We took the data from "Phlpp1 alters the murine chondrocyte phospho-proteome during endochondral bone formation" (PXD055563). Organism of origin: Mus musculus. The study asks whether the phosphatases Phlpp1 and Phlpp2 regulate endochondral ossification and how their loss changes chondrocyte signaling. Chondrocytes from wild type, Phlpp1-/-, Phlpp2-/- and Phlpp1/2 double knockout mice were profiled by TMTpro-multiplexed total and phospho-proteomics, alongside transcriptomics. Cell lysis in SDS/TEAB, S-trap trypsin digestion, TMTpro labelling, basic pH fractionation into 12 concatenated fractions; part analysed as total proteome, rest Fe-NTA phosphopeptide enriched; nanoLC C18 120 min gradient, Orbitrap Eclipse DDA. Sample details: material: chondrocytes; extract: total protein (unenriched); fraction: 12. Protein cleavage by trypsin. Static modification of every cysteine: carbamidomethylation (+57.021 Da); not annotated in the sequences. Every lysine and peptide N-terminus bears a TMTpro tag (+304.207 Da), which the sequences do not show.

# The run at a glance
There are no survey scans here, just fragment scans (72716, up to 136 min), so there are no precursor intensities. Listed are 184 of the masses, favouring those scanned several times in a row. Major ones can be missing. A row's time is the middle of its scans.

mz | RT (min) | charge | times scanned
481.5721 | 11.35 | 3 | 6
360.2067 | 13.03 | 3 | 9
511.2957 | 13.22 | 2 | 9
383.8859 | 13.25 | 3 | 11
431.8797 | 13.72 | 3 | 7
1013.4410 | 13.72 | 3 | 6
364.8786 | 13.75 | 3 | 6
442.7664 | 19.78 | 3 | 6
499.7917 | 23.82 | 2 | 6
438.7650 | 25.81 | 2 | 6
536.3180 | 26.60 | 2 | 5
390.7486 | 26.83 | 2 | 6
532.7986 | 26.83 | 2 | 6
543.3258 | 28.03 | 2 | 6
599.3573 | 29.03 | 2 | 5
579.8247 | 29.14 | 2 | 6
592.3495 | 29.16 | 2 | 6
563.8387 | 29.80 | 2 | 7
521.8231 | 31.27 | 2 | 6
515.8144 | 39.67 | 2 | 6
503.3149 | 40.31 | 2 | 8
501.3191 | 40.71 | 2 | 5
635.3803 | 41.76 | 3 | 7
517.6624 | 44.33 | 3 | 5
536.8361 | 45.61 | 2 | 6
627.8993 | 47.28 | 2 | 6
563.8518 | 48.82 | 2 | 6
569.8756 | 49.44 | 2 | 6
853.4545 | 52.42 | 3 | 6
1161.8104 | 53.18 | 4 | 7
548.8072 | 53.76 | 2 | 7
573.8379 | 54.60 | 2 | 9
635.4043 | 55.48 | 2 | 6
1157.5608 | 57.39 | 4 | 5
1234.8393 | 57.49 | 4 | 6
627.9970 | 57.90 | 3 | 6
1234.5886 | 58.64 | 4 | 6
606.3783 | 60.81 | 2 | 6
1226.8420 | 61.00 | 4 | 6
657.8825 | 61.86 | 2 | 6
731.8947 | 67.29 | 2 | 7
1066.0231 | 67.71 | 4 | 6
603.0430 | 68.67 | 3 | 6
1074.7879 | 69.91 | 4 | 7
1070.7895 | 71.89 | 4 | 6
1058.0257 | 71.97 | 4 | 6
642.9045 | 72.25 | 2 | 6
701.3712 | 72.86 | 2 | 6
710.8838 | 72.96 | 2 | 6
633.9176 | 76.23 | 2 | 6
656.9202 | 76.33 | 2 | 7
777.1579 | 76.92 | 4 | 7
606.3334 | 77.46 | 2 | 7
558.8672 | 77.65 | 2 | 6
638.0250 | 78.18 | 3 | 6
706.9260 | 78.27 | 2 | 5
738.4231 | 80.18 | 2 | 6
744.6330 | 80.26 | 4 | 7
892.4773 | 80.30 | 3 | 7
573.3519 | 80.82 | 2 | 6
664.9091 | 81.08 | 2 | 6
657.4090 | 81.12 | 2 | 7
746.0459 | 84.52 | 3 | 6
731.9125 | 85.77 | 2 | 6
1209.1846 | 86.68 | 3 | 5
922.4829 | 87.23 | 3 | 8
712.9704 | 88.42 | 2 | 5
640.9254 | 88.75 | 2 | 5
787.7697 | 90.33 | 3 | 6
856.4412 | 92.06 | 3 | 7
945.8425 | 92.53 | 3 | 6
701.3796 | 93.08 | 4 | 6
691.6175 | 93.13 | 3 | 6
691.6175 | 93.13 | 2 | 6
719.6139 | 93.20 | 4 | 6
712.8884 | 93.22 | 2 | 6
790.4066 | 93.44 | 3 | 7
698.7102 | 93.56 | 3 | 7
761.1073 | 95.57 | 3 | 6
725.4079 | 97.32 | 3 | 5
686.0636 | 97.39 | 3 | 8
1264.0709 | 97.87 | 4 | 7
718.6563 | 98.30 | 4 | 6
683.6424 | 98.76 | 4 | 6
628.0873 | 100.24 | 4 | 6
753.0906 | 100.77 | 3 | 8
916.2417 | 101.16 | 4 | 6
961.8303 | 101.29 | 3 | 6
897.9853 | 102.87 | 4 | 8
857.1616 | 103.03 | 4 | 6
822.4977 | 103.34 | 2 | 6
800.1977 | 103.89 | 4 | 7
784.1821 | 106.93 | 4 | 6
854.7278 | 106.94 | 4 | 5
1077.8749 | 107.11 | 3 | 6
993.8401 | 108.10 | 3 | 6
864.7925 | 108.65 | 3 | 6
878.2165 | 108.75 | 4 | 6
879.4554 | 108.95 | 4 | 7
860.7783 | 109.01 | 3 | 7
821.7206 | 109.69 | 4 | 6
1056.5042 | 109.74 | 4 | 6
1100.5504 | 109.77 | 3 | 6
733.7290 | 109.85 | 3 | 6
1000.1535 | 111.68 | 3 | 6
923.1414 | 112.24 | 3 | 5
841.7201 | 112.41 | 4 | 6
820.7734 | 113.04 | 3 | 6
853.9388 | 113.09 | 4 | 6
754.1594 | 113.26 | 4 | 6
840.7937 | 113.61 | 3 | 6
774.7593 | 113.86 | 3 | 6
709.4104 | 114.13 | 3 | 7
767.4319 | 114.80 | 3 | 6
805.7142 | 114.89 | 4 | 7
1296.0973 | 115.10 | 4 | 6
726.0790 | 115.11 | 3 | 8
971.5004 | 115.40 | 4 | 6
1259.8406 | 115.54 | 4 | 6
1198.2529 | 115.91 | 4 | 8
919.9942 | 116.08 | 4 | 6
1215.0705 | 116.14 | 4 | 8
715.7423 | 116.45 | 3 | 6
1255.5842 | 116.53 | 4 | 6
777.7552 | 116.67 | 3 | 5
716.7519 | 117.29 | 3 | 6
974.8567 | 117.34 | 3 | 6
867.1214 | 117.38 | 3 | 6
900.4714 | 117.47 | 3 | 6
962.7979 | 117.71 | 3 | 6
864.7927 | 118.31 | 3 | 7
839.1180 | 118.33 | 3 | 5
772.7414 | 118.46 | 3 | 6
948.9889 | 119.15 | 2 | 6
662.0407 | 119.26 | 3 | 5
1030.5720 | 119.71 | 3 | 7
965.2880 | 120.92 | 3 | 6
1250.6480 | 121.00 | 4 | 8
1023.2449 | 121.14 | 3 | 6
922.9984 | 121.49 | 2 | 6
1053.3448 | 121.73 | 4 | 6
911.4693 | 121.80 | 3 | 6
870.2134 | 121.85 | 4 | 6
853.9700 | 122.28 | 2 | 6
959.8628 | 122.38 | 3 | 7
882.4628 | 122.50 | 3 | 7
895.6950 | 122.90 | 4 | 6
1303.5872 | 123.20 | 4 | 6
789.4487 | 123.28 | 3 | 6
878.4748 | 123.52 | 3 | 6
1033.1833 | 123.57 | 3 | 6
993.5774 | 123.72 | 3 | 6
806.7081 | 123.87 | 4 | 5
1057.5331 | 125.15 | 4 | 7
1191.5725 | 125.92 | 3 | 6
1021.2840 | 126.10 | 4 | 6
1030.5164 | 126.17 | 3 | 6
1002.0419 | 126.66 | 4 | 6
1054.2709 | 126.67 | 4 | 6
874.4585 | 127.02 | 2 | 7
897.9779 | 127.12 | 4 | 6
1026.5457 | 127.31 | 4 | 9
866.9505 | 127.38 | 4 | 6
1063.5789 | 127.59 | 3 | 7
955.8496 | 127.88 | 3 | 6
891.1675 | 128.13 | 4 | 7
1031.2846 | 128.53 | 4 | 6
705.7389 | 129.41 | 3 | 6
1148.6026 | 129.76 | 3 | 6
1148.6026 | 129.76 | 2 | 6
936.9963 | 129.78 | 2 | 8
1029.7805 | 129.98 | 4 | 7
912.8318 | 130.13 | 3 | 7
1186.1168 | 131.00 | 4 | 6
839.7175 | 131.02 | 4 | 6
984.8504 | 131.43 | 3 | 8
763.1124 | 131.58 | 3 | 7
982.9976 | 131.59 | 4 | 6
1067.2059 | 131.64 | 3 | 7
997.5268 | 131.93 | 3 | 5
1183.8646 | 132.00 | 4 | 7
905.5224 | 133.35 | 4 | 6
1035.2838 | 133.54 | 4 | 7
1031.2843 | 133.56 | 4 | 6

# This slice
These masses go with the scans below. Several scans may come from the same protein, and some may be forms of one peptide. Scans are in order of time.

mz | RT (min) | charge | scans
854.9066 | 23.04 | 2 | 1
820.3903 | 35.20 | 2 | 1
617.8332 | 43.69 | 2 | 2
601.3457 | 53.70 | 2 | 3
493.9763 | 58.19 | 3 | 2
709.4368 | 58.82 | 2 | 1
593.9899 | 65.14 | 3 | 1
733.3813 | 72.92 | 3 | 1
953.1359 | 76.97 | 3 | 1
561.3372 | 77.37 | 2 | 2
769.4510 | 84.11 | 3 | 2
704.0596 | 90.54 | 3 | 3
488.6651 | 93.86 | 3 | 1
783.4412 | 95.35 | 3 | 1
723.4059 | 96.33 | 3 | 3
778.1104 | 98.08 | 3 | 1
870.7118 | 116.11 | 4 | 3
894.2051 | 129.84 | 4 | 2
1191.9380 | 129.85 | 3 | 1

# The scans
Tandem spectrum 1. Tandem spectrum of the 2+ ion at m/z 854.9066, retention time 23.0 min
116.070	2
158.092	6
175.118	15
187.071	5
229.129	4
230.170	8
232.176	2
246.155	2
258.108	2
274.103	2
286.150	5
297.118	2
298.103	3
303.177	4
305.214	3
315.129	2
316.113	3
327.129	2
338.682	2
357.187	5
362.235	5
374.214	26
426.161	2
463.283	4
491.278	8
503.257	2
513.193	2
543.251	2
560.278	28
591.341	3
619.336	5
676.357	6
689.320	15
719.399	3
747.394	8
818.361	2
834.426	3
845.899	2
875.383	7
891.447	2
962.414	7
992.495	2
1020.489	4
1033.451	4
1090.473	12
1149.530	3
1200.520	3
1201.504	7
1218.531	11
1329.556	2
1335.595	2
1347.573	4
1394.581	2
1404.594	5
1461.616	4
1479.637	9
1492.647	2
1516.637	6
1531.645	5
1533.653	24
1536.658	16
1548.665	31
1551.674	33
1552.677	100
Peak assignments:
175.12  y1
246.16  y2
303.18  y3
374.21  y4
503.26  y5
560.28  y6
689.32  y7
818.36  y8
875.38  y9
962.41  y10
1033.45  y11
1090.47  y12
1218.53  y13
1347.57  y14
362.24  b1
491.28  b2
619.34  b3
676.36  b4
747.39  b5
834.43  b6
891.45  b7
1020.49  b8
1149.53  b9
1335.60  b11
158.09  y1-NH3
229.13  y2-NH3
286.15  y3-NH3
357.19  y4-NH3
543.25  y6-NH3
1200.52  y13-H2O
1201.50  y13-NH3
1329.56  y14-H2O
463.28  a2
591.34  a3
719.40  a5
992.50  a8
845.90  p-H2O^2+
187.07  internal GE
258.11  internal EQ
274.10  internal SGE
297.12  internal EQG-H2O
298.10  internal GEE-H2O
315.13  internal EQG
316.11  internal GEE
305.21  whole tag
Likeliest peptide: GEQGASGEEGEAGAR (confidence 99%)
From: Collagen alpha-1(IX) chain (Col9a1, Q05722)

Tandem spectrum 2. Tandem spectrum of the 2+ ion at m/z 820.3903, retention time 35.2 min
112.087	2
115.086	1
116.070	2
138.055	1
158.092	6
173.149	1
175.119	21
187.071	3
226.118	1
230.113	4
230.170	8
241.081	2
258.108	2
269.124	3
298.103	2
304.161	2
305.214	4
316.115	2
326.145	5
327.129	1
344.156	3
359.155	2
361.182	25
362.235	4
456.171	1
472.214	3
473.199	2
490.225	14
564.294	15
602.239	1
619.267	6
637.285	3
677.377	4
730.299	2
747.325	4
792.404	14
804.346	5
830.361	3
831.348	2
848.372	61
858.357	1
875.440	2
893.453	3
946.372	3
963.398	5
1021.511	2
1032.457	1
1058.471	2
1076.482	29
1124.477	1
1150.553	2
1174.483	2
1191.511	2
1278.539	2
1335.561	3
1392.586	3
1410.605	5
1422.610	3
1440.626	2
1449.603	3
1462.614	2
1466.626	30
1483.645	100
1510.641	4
Peak assignments:
175.12  y1
304.16  y2
361.18  y3
490.23  y4
619.27  y5
747.33  y6
848.37  y7
963.40  y8
1076.48  y9
1191.51  y10
1278.54  y11
362.24  b1
564.29  b3
677.38  b4
792.40  b5
893.45  b6
1021.51  b7
1150.55  b8
158.09  y1-NH3
344.16  y3-NH3
472.21  y4-H2O
473.20  y4-NH3
602.24  y5-NH3
730.30  y6-NH3
830.36  y7-H2O
831.35  y7-NH3
946.37  y8-NH3
1058.47  y9-H2O
1174.48  y10-NH3
875.44  b6-H2O
187.07  internal EG
230.11  internal TQ
258.11  internal QE
298.10  internal EEG-H2O
316.12  internal EEG
359.16  internal TQE
112.09  immonium R-NH3
305.21  whole tag
Likeliest peptide: GSDLDTQEEGER (confidence 99%)
From: RNA polymerase II subunit A C-terminal domain phosphatase (Ctdp1, Q7TSG2)

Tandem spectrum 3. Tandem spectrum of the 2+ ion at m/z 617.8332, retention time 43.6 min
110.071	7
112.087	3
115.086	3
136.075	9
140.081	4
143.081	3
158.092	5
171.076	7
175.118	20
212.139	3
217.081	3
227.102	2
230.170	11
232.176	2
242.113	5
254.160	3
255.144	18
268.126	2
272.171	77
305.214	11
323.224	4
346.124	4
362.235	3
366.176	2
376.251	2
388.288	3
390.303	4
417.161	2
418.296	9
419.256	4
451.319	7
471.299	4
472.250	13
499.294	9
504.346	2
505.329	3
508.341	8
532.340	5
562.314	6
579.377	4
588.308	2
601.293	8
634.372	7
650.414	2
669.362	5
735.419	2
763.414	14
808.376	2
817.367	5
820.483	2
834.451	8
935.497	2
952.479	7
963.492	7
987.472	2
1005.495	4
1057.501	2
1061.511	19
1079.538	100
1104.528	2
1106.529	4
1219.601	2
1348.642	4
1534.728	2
Peak assignments:
175.12  y1
272.17  y2
472.25  y4
601.29  y5
817.37  y7
418.30  b1
505.33  b2
634.37  b3
763.41  b4
834.45  b5
963.49  b6
158.09  y1-NH3
254.16  y2-H2O
255.14  y2-NH3
390.30  a1
735.42  a4
935.50  a6
346.12  internal SEE
417.16  internal SEEA
112.09  immonium R-NH3
305.21  whole tag
Likeliest peptide: LSEEAEPR (confidence 90%)

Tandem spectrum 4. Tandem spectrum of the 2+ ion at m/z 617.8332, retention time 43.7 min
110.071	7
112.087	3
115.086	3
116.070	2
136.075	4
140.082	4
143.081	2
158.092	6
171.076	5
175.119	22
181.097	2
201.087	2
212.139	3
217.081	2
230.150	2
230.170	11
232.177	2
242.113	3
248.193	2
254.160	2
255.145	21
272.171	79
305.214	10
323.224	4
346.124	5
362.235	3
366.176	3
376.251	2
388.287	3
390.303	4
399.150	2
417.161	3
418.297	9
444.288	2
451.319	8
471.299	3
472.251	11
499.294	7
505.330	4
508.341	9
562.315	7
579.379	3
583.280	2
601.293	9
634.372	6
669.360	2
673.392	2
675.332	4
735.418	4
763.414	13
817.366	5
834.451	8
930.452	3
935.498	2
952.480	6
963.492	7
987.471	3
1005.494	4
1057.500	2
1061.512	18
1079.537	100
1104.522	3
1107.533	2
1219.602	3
The same precursor as scan 3 and at about the same time. Shared peaks include that scan's b4, b5, b6, y1, y2, y4, y5 and y7.
Peak assignments:
175.12  y1
272.17  y2
472.25  y4
601.29  y5
817.37  y7
418.30  b1
505.33  b2
634.37  b3
763.41  b4
834.45  b5
963.49  b6
158.09  y1-NH3
254.16  y2-H2O
255.15  y2-NH3
583.28  y5-H2O
390.30  a1
735.42  a4
935.50  a6
201.09  internal EA
217.08  internal SE
346.12  internal SEE
417.16  internal SEEA
112.09  immonium R-NH3
305.21  whole tag
Likeliest peptide: LSEEAEPR (confidence 90%)

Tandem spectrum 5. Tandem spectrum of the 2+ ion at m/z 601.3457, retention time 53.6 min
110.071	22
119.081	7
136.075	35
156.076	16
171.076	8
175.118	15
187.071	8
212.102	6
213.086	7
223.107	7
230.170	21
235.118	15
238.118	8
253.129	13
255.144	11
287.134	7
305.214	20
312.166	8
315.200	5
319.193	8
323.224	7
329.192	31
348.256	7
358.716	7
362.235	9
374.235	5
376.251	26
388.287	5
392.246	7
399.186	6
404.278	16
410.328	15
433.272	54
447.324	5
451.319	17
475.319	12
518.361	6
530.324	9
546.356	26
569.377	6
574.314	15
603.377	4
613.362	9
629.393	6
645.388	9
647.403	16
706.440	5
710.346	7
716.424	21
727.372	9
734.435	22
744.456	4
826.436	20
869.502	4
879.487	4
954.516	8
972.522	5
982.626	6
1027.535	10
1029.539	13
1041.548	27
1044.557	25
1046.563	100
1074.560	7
Peak assignments:
175.12  y1
329.19  y3
727.37  y7
362.24  b1
475.32  b2
645.39  b4
744.46  b5
255.14  y2-NH3
312.17  y3-NH3
710.35  y7-NH3
447.32  a2
305.21  whole tag
Likeliest peptide: GLP(+15.99)GVEGPR (confidence 35%)
From: Collagen alpha-1(IX) chain (Col9a1, Q05722), if the peptide is right

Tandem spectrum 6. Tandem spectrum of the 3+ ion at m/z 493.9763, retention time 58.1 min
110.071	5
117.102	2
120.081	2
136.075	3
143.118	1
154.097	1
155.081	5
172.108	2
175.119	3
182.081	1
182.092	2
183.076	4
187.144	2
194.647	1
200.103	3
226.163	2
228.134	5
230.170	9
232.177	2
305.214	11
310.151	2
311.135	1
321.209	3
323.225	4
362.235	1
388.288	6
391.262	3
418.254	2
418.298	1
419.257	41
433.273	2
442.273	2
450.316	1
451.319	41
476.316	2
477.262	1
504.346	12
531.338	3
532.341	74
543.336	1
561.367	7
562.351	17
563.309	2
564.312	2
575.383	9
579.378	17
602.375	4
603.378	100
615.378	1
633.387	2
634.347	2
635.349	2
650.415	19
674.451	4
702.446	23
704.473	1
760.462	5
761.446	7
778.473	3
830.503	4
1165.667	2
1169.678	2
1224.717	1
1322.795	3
Peak assignments:
451.32  y1
226.16  y1^2+
579.38  y2
650.42  y3
778.47  y4
531.34  y7^2+
419.26  b1
532.34  b2
603.38  b3
702.45  b4
830.50  b5
561.37  y2-H2O
562.35  y2-NH3
633.39  y3-NH3
760.46  y4-H2O
761.45  y4-NH3
391.26  a1
504.35  a2
575.38  a3
674.45  a4
172.11  internal QA-CO
200.10  internal QA
228.13  internal VQ
305.21  whole tag
Likeliest peptide: NLAVQAQK (confidence 99%)
From: Tumor necrosis factor alpha-induced protein 8 (Tnfaip8, Q921Z5)

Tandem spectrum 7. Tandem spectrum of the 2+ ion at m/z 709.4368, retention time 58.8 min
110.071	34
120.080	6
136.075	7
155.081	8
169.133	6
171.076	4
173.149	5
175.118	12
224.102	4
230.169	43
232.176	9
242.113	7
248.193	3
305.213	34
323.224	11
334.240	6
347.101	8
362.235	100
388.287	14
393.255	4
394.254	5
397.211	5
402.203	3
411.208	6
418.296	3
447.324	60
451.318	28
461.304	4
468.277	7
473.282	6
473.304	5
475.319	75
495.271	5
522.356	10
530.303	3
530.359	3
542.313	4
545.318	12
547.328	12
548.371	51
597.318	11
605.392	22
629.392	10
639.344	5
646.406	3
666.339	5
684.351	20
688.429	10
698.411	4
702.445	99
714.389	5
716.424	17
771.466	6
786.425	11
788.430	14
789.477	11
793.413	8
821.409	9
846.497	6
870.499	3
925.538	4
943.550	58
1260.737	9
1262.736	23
Peak assignments:
451.32  y1
548.37  y2
605.39  y3
702.45  y4
789.48  y5
846.50  y6
943.55  y7
362.24  b1
475.32  b2
629.39  b4
716.42  b5
870.50  b7
530.36  y2-H2O
771.47  y5-H2O
925.54  y7-H2O
698.41  b5-H2O
334.24  a1
447.32  a2
688.43  a5
155.08  internal PG
224.10  internal PGS-H2O
242.11  internal PGS
305.21  whole tag
Likeliest peptide: GIPGSPGPK (confidence 99%)
From: Collagen alpha-1(IX) chain (Col9a1, Q05722)

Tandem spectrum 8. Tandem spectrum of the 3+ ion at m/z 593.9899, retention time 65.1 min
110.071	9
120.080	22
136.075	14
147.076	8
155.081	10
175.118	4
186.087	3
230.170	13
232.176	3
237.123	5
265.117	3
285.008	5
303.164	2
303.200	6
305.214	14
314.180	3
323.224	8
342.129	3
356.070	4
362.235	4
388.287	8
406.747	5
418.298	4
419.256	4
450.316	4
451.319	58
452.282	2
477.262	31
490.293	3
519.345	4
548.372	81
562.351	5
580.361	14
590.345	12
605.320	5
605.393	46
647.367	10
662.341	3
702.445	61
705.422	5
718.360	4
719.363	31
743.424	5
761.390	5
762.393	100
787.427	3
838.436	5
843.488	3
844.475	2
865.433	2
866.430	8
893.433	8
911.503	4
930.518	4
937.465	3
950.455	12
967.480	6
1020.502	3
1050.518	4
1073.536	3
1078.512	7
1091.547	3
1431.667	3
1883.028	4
Peak assignments:
451.32  y1
548.37  y2
605.39  y3
303.20  y3^2+
702.45  y4
362.24  b1
477.26  b2
590.35  b3
647.37  b4
762.39  b5
893.43  b6
950.46  b7
1078.51  b8
562.35  a3
865.43  a6
1050.52  a8
155.08  internal PG
186.09  internal GQ
305.21  whole tag
Likeliest peptide: GDLGDMGQPGPK (confidence 99%)
From: Collagen alpha-1(IX) chain (Col9a1, Q05722)
Probable co-eluting peptide: NADGGFATYEK (3+, m/z 594.32): b2 490.29, y2 580.36, b3 605.32, b4 662.34, b5 719.36, y3 743.42, y4 844.48, b6 866.43, b7 937.47

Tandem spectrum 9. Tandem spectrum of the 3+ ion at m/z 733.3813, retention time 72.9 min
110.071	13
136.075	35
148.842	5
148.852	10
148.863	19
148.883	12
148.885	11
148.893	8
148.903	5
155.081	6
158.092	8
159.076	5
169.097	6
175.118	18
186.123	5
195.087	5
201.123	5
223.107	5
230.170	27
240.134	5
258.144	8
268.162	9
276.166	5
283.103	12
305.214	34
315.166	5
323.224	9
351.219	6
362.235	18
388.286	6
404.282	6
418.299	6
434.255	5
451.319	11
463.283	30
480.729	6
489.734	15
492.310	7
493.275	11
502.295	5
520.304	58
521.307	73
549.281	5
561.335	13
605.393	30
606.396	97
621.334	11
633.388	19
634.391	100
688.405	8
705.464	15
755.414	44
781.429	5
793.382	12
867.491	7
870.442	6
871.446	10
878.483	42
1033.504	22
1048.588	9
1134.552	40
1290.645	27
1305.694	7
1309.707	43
Peak assignments:
175.12  y1
781.43  y8
878.48  y9
1048.59  y11
362.24  b1
493.28  b2
621.33  b3
793.38  b5
158.09  y1-NH3
305.21  whole tag
Likeliest peptide: GMQGDQGATGLPGIQGPPGR (confidence 90%)
From: a variant or close relative of Collagen alpha-1(IX) chain (Col9a1, Q05722)

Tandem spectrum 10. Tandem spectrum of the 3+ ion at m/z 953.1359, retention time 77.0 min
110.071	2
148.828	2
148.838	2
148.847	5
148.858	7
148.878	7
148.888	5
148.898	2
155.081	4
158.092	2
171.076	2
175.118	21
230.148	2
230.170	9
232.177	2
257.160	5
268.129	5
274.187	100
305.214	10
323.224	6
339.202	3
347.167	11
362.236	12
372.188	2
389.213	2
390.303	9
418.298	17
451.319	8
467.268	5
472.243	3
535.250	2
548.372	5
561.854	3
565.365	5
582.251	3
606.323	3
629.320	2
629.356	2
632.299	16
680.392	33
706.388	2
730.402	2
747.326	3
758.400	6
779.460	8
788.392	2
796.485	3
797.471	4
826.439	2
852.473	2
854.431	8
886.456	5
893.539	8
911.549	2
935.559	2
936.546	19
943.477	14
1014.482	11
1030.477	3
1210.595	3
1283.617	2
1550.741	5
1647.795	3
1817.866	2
Peak assignments:
175.12  y1
347.17  y3
632.30  y6
747.33  y7
1014.48  y10
1283.62  y13
1550.74  y16
1647.80  y17
1817.87  y19
362.24  b1
629.36  b4
758.40  b5
886.46  b6
943.48  b7
1210.60  b10
158.09  y1-NH3
730.40  a5
268.13  internal PP(+15.99)G
535.25  internal PP(+15.99)GPP(+15.99)G
582.25  internal PP(+15.99)GEQG
305.21  whole tag
Likeliest peptide: GPP(+15.99)GEQGPP(+15.99)GPP(+15.99)GPP(+15.99)GVPGIDGIDGDR (confidence 45%) / GPP(+15.99)GEQGPP(+15.99)GPP(+15.99)GPPGVP(+15.99)GIDGIDGDR (confidence 15%)
From: Collagen alpha-1(IX) chain (Col9a1, Q05722), if the peptide is right

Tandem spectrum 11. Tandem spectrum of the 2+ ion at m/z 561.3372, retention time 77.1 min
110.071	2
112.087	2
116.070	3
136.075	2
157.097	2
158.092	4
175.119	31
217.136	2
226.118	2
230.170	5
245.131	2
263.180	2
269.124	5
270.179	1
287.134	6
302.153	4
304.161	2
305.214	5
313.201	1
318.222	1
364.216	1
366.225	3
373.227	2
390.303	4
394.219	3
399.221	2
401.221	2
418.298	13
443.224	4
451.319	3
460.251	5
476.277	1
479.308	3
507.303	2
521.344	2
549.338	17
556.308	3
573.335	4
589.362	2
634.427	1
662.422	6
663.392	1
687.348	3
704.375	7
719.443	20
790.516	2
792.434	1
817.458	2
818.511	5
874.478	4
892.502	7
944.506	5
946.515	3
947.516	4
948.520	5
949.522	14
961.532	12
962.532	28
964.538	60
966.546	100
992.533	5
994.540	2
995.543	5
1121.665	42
Peak assignments:
175.12  y1
304.16  y2
460.25  y4
573.34  y5
704.38  y6
418.30  b1
549.34  b2
662.42  b3
719.44  b4
818.51  b5
158.09  y1-NH3
287.13  y2-NH3
443.22  y4-NH3
556.31  y5-NH3
687.35  y6-NH3
390.30  a1
521.34  a2
634.43  a3
790.52  a5
1121.67  p
270.18  internal IGV
302.15  internal MIG
399.22  internal IGVE
401.22  internal MIGV
112.09  immonium R-NH3
305.21  whole tag
Likeliest peptide: LMIGVER (confidence 99%)
From: Collagen alpha-1(IX) chain (Col9a1, Q05722)

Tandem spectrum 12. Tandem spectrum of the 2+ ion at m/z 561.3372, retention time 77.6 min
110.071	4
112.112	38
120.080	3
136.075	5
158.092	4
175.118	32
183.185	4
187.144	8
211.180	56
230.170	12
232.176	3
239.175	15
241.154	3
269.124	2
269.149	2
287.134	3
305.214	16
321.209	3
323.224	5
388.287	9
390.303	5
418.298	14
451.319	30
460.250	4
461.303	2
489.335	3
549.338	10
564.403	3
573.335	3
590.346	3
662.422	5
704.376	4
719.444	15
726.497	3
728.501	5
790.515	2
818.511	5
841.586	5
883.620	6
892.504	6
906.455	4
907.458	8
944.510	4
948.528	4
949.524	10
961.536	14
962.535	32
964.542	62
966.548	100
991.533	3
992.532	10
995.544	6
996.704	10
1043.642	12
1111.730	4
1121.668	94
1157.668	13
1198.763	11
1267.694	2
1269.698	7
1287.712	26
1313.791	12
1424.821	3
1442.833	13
The same precursor as scan 11 and at about the same time. The peaks in common include that scan's b2, b3, b4, b5, y1, y4, y5 and y6.
Peak assignments:
175.12  y1
460.25  y4
573.34  y5
704.38  y6
418.30  b1
549.34  b2
662.42  b3
719.44  b4
818.51  b5
158.09  y1-NH3
287.13  y2-NH3
390.30  a1
790.52  a5
1121.67  p
305.21  whole tag
Likeliest peptide: LMIGVER (confidence 90%)
From: Collagen alpha-1(IX) chain (Col9a1, Q05722)

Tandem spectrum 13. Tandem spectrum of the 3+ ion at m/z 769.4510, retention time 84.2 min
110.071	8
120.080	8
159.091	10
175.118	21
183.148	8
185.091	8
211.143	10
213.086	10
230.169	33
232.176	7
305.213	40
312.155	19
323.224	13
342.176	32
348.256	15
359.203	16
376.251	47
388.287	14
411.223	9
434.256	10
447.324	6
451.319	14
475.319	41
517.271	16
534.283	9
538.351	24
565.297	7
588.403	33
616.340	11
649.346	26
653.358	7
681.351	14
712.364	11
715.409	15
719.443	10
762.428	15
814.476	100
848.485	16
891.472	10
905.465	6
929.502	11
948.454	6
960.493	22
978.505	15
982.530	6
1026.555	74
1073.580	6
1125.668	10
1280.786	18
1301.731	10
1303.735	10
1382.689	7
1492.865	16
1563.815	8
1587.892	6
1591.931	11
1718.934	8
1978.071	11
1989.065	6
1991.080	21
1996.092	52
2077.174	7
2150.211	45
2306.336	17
Peak assignments:
175.12  y1
359.20  y3
517.27  y5
616.34  y6
715.41  y7
814.48  y8
929.50  y9
1026.56  y10
1587.89  y12
1718.93  y13
376.25  b1
475.32  b2
588.40  b3
719.44  b4
848.49  b5
1280.79  b6
1492.87  b8
1591.93  b9
342.18  y3-NH3
348.26  a1
447.32  a2
2306.34  p
185.09  internal PS
213.09  internal PD
312.16  internal PDV
411.22  internal PDVV
305.21  whole tag
Likeliest peptide: AVLMEKPDVVVGTPSR (confidence 99%)
From: Probable ATP-dependent RNA helicase DDX56 (Ddx56, Q9D0R4)

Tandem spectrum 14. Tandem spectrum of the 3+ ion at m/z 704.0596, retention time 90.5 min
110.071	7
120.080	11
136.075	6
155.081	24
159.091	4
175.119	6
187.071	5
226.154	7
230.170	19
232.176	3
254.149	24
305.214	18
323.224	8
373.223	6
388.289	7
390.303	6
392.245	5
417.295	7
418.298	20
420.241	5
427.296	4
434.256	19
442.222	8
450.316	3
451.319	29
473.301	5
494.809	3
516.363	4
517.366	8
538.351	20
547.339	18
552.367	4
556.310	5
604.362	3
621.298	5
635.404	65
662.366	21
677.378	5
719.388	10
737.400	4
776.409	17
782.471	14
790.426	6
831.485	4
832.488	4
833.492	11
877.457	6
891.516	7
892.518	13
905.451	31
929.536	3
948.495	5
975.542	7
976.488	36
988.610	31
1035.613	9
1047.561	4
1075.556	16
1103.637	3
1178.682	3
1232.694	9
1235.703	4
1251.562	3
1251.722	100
Peak assignments:
451.32  y1
538.35  y2
635.40  y3
782.47  y4
1035.61  y7
434.26  b1
547.34  b2
662.37  b3
719.39  b4
776.41  b5
905.45  b6
976.49  b7
1075.56  b8
877.46  a6
948.50  a7
1047.56  a8
155.08  internal PG
187.07  internal GE
254.15  internal VPG
120.08  immonium F
305.21  whole tag
Likeliest peptide: ELN(+0.98)GGEAVPGVFPSK (confidence 99%)
From: RNA polymerase II subunit A C-terminal domain phosphatase (Ctdp1, Q7TSG2)

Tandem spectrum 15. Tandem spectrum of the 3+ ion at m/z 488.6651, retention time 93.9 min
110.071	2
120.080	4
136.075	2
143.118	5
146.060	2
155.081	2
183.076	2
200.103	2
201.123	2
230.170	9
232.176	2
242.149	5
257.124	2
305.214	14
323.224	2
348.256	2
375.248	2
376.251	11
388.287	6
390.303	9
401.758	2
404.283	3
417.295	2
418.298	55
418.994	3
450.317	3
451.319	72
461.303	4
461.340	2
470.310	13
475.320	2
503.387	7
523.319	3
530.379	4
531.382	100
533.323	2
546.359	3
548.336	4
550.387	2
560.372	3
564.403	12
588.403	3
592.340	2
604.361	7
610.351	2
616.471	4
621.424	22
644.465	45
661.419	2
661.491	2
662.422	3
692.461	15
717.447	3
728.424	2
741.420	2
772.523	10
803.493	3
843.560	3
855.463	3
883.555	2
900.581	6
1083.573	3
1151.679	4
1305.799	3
Peak assignments:
451.32  y1
564.40  y2
621.42  y3
692.46  y4
418.30  b1
531.38  b2
644.47  b3
772.52  b4
843.56  b5
900.58  b6
803.49  y5-NH3
883.56  b6-NH3
390.30  a1
503.39  a2
616.47  a3
200.10  internal QA
242.15  internal IQ
257.12  internal QAG
305.21  whole tag
Likeliest peptide: LIIQAGIK (confidence 99%)
From: Deoxycytidylate deaminase (Dctd, Q8K2D6)

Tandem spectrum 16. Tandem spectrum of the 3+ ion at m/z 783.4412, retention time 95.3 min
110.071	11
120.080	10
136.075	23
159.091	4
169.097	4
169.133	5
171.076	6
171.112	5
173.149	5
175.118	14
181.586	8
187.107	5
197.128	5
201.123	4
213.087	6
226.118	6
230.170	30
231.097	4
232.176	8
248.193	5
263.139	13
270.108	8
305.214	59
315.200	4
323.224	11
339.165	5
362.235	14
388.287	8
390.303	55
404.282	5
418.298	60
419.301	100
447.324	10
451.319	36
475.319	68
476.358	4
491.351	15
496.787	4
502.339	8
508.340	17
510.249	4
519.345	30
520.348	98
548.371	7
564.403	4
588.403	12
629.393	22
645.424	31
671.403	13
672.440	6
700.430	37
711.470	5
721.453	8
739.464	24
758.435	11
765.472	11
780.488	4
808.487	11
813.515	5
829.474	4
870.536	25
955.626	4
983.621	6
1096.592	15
Peak assignments:
451.32  y1
508.34  y2
671.40  y3
758.44  y4
829.47  y5
1096.59  y8
362.24  b1
475.32  b2
629.39  b4
700.43  b5
813.52  b6
870.54  b7
983.62  b8
447.32  a2
955.63  a8
226.12  internal PGA
270.11  internal PGD
339.17  internal P(+15.99)GPA
136.08  immonium Y
305.21  whole tag
Likeliest peptide: GLPGAIGLPGDP(+15.99)GPASYGK (confidence 65%)
From: Collagen alpha-1(IX) chain (Col9a1, Q05722), if the peptide is right

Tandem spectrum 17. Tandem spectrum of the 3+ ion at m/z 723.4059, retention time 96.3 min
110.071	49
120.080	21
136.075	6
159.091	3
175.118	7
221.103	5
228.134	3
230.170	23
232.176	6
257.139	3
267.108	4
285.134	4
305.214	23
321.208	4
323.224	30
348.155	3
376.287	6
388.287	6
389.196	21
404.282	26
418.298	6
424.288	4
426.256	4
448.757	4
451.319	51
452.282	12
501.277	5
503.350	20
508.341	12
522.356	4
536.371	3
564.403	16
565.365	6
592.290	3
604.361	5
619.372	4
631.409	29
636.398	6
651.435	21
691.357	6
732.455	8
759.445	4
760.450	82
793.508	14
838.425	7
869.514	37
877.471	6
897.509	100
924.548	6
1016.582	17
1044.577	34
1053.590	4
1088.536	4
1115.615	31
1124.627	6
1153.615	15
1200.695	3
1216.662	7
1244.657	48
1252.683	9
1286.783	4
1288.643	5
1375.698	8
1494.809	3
Peak assignments:
451.32  y1
564.40  y2
651.44  y3
793.51  y5
924.55  y6
1053.59  y7
1124.63  y8
404.28  b1
503.35  b2
631.41  b3
760.45  b4
897.51  b5
1044.58  b6
1115.62  b7
1244.66  b8
1375.70  b9
376.29  a1
732.46  a4
869.51  a5
1016.58  a6
1216.66  a8
228.13  internal VQ
257.14  internal HF-CO
267.11  internal EH
285.13  internal HF
348.16  internal FAE
110.07  immonium H
120.08  immonium F
305.21  whole tag
Likeliest peptide: VVQEHFAEMAASLK (confidence 99%)
From: a variant or close relative of Collagen alpha-1(IX) chain (Col9a1, Q05722)

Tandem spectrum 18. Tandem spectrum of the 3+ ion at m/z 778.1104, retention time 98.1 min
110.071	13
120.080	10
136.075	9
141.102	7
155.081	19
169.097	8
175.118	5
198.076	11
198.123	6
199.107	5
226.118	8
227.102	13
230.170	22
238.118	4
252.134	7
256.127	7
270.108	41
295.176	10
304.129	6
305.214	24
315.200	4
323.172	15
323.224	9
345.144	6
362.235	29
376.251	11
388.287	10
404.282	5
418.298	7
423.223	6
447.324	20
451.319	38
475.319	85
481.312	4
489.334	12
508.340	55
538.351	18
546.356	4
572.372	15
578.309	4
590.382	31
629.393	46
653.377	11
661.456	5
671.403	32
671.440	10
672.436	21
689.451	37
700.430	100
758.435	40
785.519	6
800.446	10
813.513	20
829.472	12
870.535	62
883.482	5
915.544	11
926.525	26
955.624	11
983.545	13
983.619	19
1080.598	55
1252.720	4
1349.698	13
Peak assignments:
451.32  y1
508.34  y2
671.40  y3
758.44  y4
829.47  y5
926.53  y6
983.55  y7
1080.60  y8
1349.70  y11
362.24  b1
475.32  b2
572.37  b3
629.39  b4
700.43  b5
813.51  b6
870.54  b7
983.62  b8
1252.72  b11
447.32  a2
672.44  a5
785.52  a6
955.62  a8
141.10  internal PA-CO
155.08  internal PG
169.10  internal PA
226.12  internal PGA
238.12  internal PAS-H2O
252.13  internal PGP
256.13  internal PAS
270.11  internal PGD
323.17  internal PGPA
136.08  immonium Y
305.21  whole tag
Likeliest peptide: GLPGAIGLPGDPGPASYGK (confidence 99%)
From: Collagen alpha-1(IX) chain (Col9a1, Q05722)

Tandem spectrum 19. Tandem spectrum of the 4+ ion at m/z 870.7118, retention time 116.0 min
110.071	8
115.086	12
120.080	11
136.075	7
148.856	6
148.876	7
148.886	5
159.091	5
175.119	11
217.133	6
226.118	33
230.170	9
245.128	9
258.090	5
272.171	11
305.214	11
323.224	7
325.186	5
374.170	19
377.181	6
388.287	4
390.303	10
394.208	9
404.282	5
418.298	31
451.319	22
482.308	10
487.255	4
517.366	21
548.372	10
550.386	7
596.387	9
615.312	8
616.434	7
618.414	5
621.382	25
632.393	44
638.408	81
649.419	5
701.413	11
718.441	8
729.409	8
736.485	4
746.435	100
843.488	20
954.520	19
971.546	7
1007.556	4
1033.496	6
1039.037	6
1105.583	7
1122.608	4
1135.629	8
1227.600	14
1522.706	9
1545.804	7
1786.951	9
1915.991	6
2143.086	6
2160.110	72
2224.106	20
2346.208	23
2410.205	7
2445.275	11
Peak assignments:
175.12  y1
272.17  y2
638.41  y5
2224.11  y17
2410.21  y19
418.30  b1
517.37  b2
632.39  b3
746.44  b4
843.49  b5
971.55  b6
621.38  y5-NH3
1033.50  y8-NH3
1545.80  y12-CH4SO
1786.95  y14-CH4SO
1915.99  y15-CH4SO
2160.11  y17-CH4SO
2346.21  y19-CH4SO
2445.28  y20-CH4SO
729.41  b4-NH3
954.52  b6-NH3
390.30  a1
718.44  a4
217.13  internal PF-CO
226.12  internal PQ
245.13  internal PF
325.19  internal PQV
374.17  internal PFE
487.26  internal PFEL
615.31  internal PFELQ
110.07  immonium H
120.08  immonium F
159.09  immonium W
305.21  whole tag
Likeliest peptide: LVDNPQVSVPFELQWM(+15.99)LIHCDPLRPR (confidence 90%)
From: Collagen alpha-1(IX) chain (Col9a1, Q05722)

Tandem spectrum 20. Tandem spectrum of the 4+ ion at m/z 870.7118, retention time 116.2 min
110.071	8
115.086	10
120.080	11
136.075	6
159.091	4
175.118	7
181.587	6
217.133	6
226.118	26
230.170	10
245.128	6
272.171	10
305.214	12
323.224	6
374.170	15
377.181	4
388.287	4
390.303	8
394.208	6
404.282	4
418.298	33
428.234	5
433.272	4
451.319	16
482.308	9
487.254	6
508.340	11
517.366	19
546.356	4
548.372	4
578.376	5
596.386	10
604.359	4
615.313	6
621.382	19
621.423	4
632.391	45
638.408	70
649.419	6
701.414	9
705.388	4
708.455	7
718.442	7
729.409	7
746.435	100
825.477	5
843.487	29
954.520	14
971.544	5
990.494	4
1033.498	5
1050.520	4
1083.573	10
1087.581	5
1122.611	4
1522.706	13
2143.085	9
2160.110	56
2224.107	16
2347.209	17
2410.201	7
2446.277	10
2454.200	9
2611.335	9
The same precursor as scan 19 and at about the same time. Recurring here: scan 19's b4, b5, b6, y1, y2, y5, y17 and y19.
Peak assignments:
175.12  y1
272.17  y2
638.41  y5
1050.52  y8
990.49  y15^2+
2224.11  y17
2410.20  y19
418.30  b1
517.37  b2
632.39  b3
746.44  b4
843.49  b5
971.54  b6
621.38  y5-NH3
1033.50  y8-NH3
2160.11  y17-CH4SO
729.41  b4-NH3
825.48  b5-H2O
954.52  b6-NH3
390.30  a1
718.44  a4
217.13  internal PF-CO
226.12  internal PQ
245.13  internal PF
374.17  internal PFE
487.25  internal PFEL
615.31  internal PFELQ
110.07  immonium H
120.08  immonium F
159.09  immonium W
305.21  whole tag
Likeliest peptide: LVDNPQVSVPFELQWM(+15.99)LIHCDPLRPR (confidence 99%)
From: Collagen alpha-1(IX) chain (Col9a1, Q05722)

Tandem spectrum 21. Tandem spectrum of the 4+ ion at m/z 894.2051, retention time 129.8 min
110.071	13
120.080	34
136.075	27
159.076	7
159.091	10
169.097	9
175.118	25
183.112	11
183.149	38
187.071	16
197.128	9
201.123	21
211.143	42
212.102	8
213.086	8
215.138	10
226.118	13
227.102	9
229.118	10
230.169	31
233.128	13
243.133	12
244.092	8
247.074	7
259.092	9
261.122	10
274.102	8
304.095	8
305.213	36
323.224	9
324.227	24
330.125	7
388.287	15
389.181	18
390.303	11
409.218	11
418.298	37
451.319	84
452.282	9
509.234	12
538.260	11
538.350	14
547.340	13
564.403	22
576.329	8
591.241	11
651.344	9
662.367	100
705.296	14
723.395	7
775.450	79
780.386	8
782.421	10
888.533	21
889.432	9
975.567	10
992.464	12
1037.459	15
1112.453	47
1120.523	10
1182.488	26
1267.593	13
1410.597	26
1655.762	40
Peak assignments:
175.12  y1
409.22  y3
538.26  y4
651.34  y5
780.39  y6
418.30  b1
547.34  b2
662.37  b3
775.45  b4
888.53  b5
975.57  b6
261.12  y4-NH3^2+
992.46  y8-CH4SO
1120.52  y9-CH4SO
1267.59  y10-CH4SO
1655.76  y13-CH4SO
390.30  a1
244.09  internal GEG
274.10  internal SGE
324.23  internal PIL
389.18  internal PYQ
120.08  immonium F
136.08  immonium Y
305.21  whole tag
Likeliest peptide: IEDLLSGEGEAPILLPYQFQM(+15.99)EEIESFR (confidence 90%)
From: Probable ATP-dependent RNA helicase DDX56 (Ddx56, Q9D0R4)

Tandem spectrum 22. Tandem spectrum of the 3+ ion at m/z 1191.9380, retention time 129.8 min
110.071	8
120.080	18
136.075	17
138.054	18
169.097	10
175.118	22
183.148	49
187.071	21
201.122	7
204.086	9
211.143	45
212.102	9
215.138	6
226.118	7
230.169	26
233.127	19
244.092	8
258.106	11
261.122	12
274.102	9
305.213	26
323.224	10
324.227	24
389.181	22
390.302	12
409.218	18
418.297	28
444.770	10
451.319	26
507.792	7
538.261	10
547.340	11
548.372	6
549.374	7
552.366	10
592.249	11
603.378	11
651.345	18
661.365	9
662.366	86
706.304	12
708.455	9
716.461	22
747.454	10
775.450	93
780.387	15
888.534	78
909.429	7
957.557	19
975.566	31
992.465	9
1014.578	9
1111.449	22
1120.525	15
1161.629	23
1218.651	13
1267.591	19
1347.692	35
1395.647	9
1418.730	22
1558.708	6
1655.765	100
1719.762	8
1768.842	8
The same neutral mass as scan 21, at another charge and at about the same time. The peaks in common include that scan's b4, b5, b6, y1, y3, y4, y5 and y6.
Peak assignments:
175.12  y1
409.22  y3
538.26  y4
651.35  y5
780.39  y6
909.43  y7
1719.76  y13
418.30  b1
547.34  b2
662.37  b3
775.45  b4
888.53  b5
975.57  b6
1161.63  b8
1218.65  b9
1347.69  b10
1418.73  b11
261.12  y4-NH3^2+
992.47  y8-CH4SO
1120.53  y9-CH4SO
1267.59  y10-CH4SO
1395.65  y11-CH4SO
1558.71  y12-CH4SO
1655.77  y13-CH4SO
1768.84  y14-CH4SO
957.56  b6-H2O
1014.58  b7-H2O
390.30  a1
747.45  a4
169.10  internal AP
183.15  internal PI-CO
187.07  internal GE
201.12  internal LS
211.14  internal PI
244.09  internal GEG
258.11  internal GEA
274.10  internal SGE
324.23  internal PIL
389.18  internal PYQ
120.08  immonium F
136.08  immonium Y
305.21  whole tag
Likeliest peptide: IEDLLSGEGEAPILLPYQFQM(+15.99)EEIESFR (confidence 99%)
From: Probable ATP-dependent RNA helicase DDX56 (Ddx56, Q9D0R4)

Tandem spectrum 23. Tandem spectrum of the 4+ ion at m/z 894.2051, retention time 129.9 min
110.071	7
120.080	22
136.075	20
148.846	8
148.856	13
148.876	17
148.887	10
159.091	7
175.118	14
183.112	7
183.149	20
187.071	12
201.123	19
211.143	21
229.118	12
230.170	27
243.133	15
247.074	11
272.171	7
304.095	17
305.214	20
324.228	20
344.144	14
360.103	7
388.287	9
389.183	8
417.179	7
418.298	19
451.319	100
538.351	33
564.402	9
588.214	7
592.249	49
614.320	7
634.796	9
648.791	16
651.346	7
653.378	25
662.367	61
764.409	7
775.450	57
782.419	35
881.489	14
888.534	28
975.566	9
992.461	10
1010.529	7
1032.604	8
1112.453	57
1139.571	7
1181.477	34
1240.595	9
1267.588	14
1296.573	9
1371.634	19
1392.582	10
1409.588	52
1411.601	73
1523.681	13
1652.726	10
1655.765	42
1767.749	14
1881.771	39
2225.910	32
Same precursor as scan 21 and at about the same time. The peaks in common include that scan's b1, b3, b4, b5, b6, y1 and y5.
Peak assignments:
175.12  y1
651.35  y5
418.30  b1
662.37  b3
775.45  b4
888.53  b5
975.57  b6
992.46  y8-CH4SO
1267.59  y10-CH4SO
1655.77  y13-CH4SO
120.08  immonium F
136.08  immonium Y
305.21  whole tag
Likeliest peptide: IEDLLSGEGEAPILLPYQFQM(+15.99)EEIESFR (confidence 90%)
From: Probable ATP-dependent RNA helicase DDX56 (Ddx56, Q9D0R4)

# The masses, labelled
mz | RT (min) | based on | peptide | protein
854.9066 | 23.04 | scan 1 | GEQGASGEEGEAGAR | Col9a1
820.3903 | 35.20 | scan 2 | GSDLDTQEEGER | Ctdp1
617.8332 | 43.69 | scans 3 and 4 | LSEEAEPR | -
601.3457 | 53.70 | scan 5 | GLP(+15.99)GVEGPR (only a guess) | Col9a1, if the peptide is right
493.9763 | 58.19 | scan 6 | NLAVQAQK | Tnfaip8
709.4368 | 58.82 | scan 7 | GIPGSPGPK | Col9a1
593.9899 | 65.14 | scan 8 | GDLGDMGQPGPK | Col9a1
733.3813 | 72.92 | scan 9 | GMQGDQGATGLPGIQGPPGR | a variant or close relative of Col9a1
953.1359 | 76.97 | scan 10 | GPP(+15.99)GEQGPP(+15.99)GPP(+15.99)GPP(+15.99)GVPGIDGIDGDR (only a guess) | Col9a1, if the peptide is right
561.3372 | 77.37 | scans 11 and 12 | LMIGVER | Col9a1
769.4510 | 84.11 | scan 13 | AVLMEKPDVVVGTPSR | Ddx56
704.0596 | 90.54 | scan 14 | ELN(+0.98)GGEAVPGVFPSK | Ctdp1
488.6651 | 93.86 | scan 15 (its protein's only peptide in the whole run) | LIIQAGIK | Dctd (rests on one peptide)
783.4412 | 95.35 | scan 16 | GLPGAIGLPGDP(+15.99)GPASYGK (uncertain) | Col9a1, if the peptide is right
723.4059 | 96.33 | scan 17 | VVQEHFAEMAASLK | a variant or close relative of Col9a1
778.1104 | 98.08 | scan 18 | GLPGAIGLPGDPGPASYGK | Col9a1
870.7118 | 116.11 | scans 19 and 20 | LVDNPQVSVPFELQWM(+15.99)LIHCDPLRPR | Col9a1
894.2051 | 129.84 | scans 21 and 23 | IEDLLSGEGEAPILLPYQFQM(+15.99)EEIESFR | Ddx56
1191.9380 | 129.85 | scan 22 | IEDLLSGEGEAPILLPYQFQM(+15.99)EEIESFR | Ddx56

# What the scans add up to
- Scans 1, 7, 8, 9, 11, 12, 17, 18, 19 and 20: 8 peptides of Collagen alpha-1(IX) chain (Col9a1, Q05722) or of its close relatives. Scans 5, 10 and 16 may belong here too.
- Scans 2 and 14: 2 peptides of RNA polymerase II subunit A C-terminal domain phosphatase (Ctdp1, Q7TSG2). These scans cover residues 384-398 and 517-528 of its 960 residues.
- Scans 13, 21, 22 and 23: 2 peptides of Probable ATP-dependent RNA helicase DDX56 (Ddx56, Q9D0R4). These scans cover residues 129-144 and 400-427 of its 546 residues.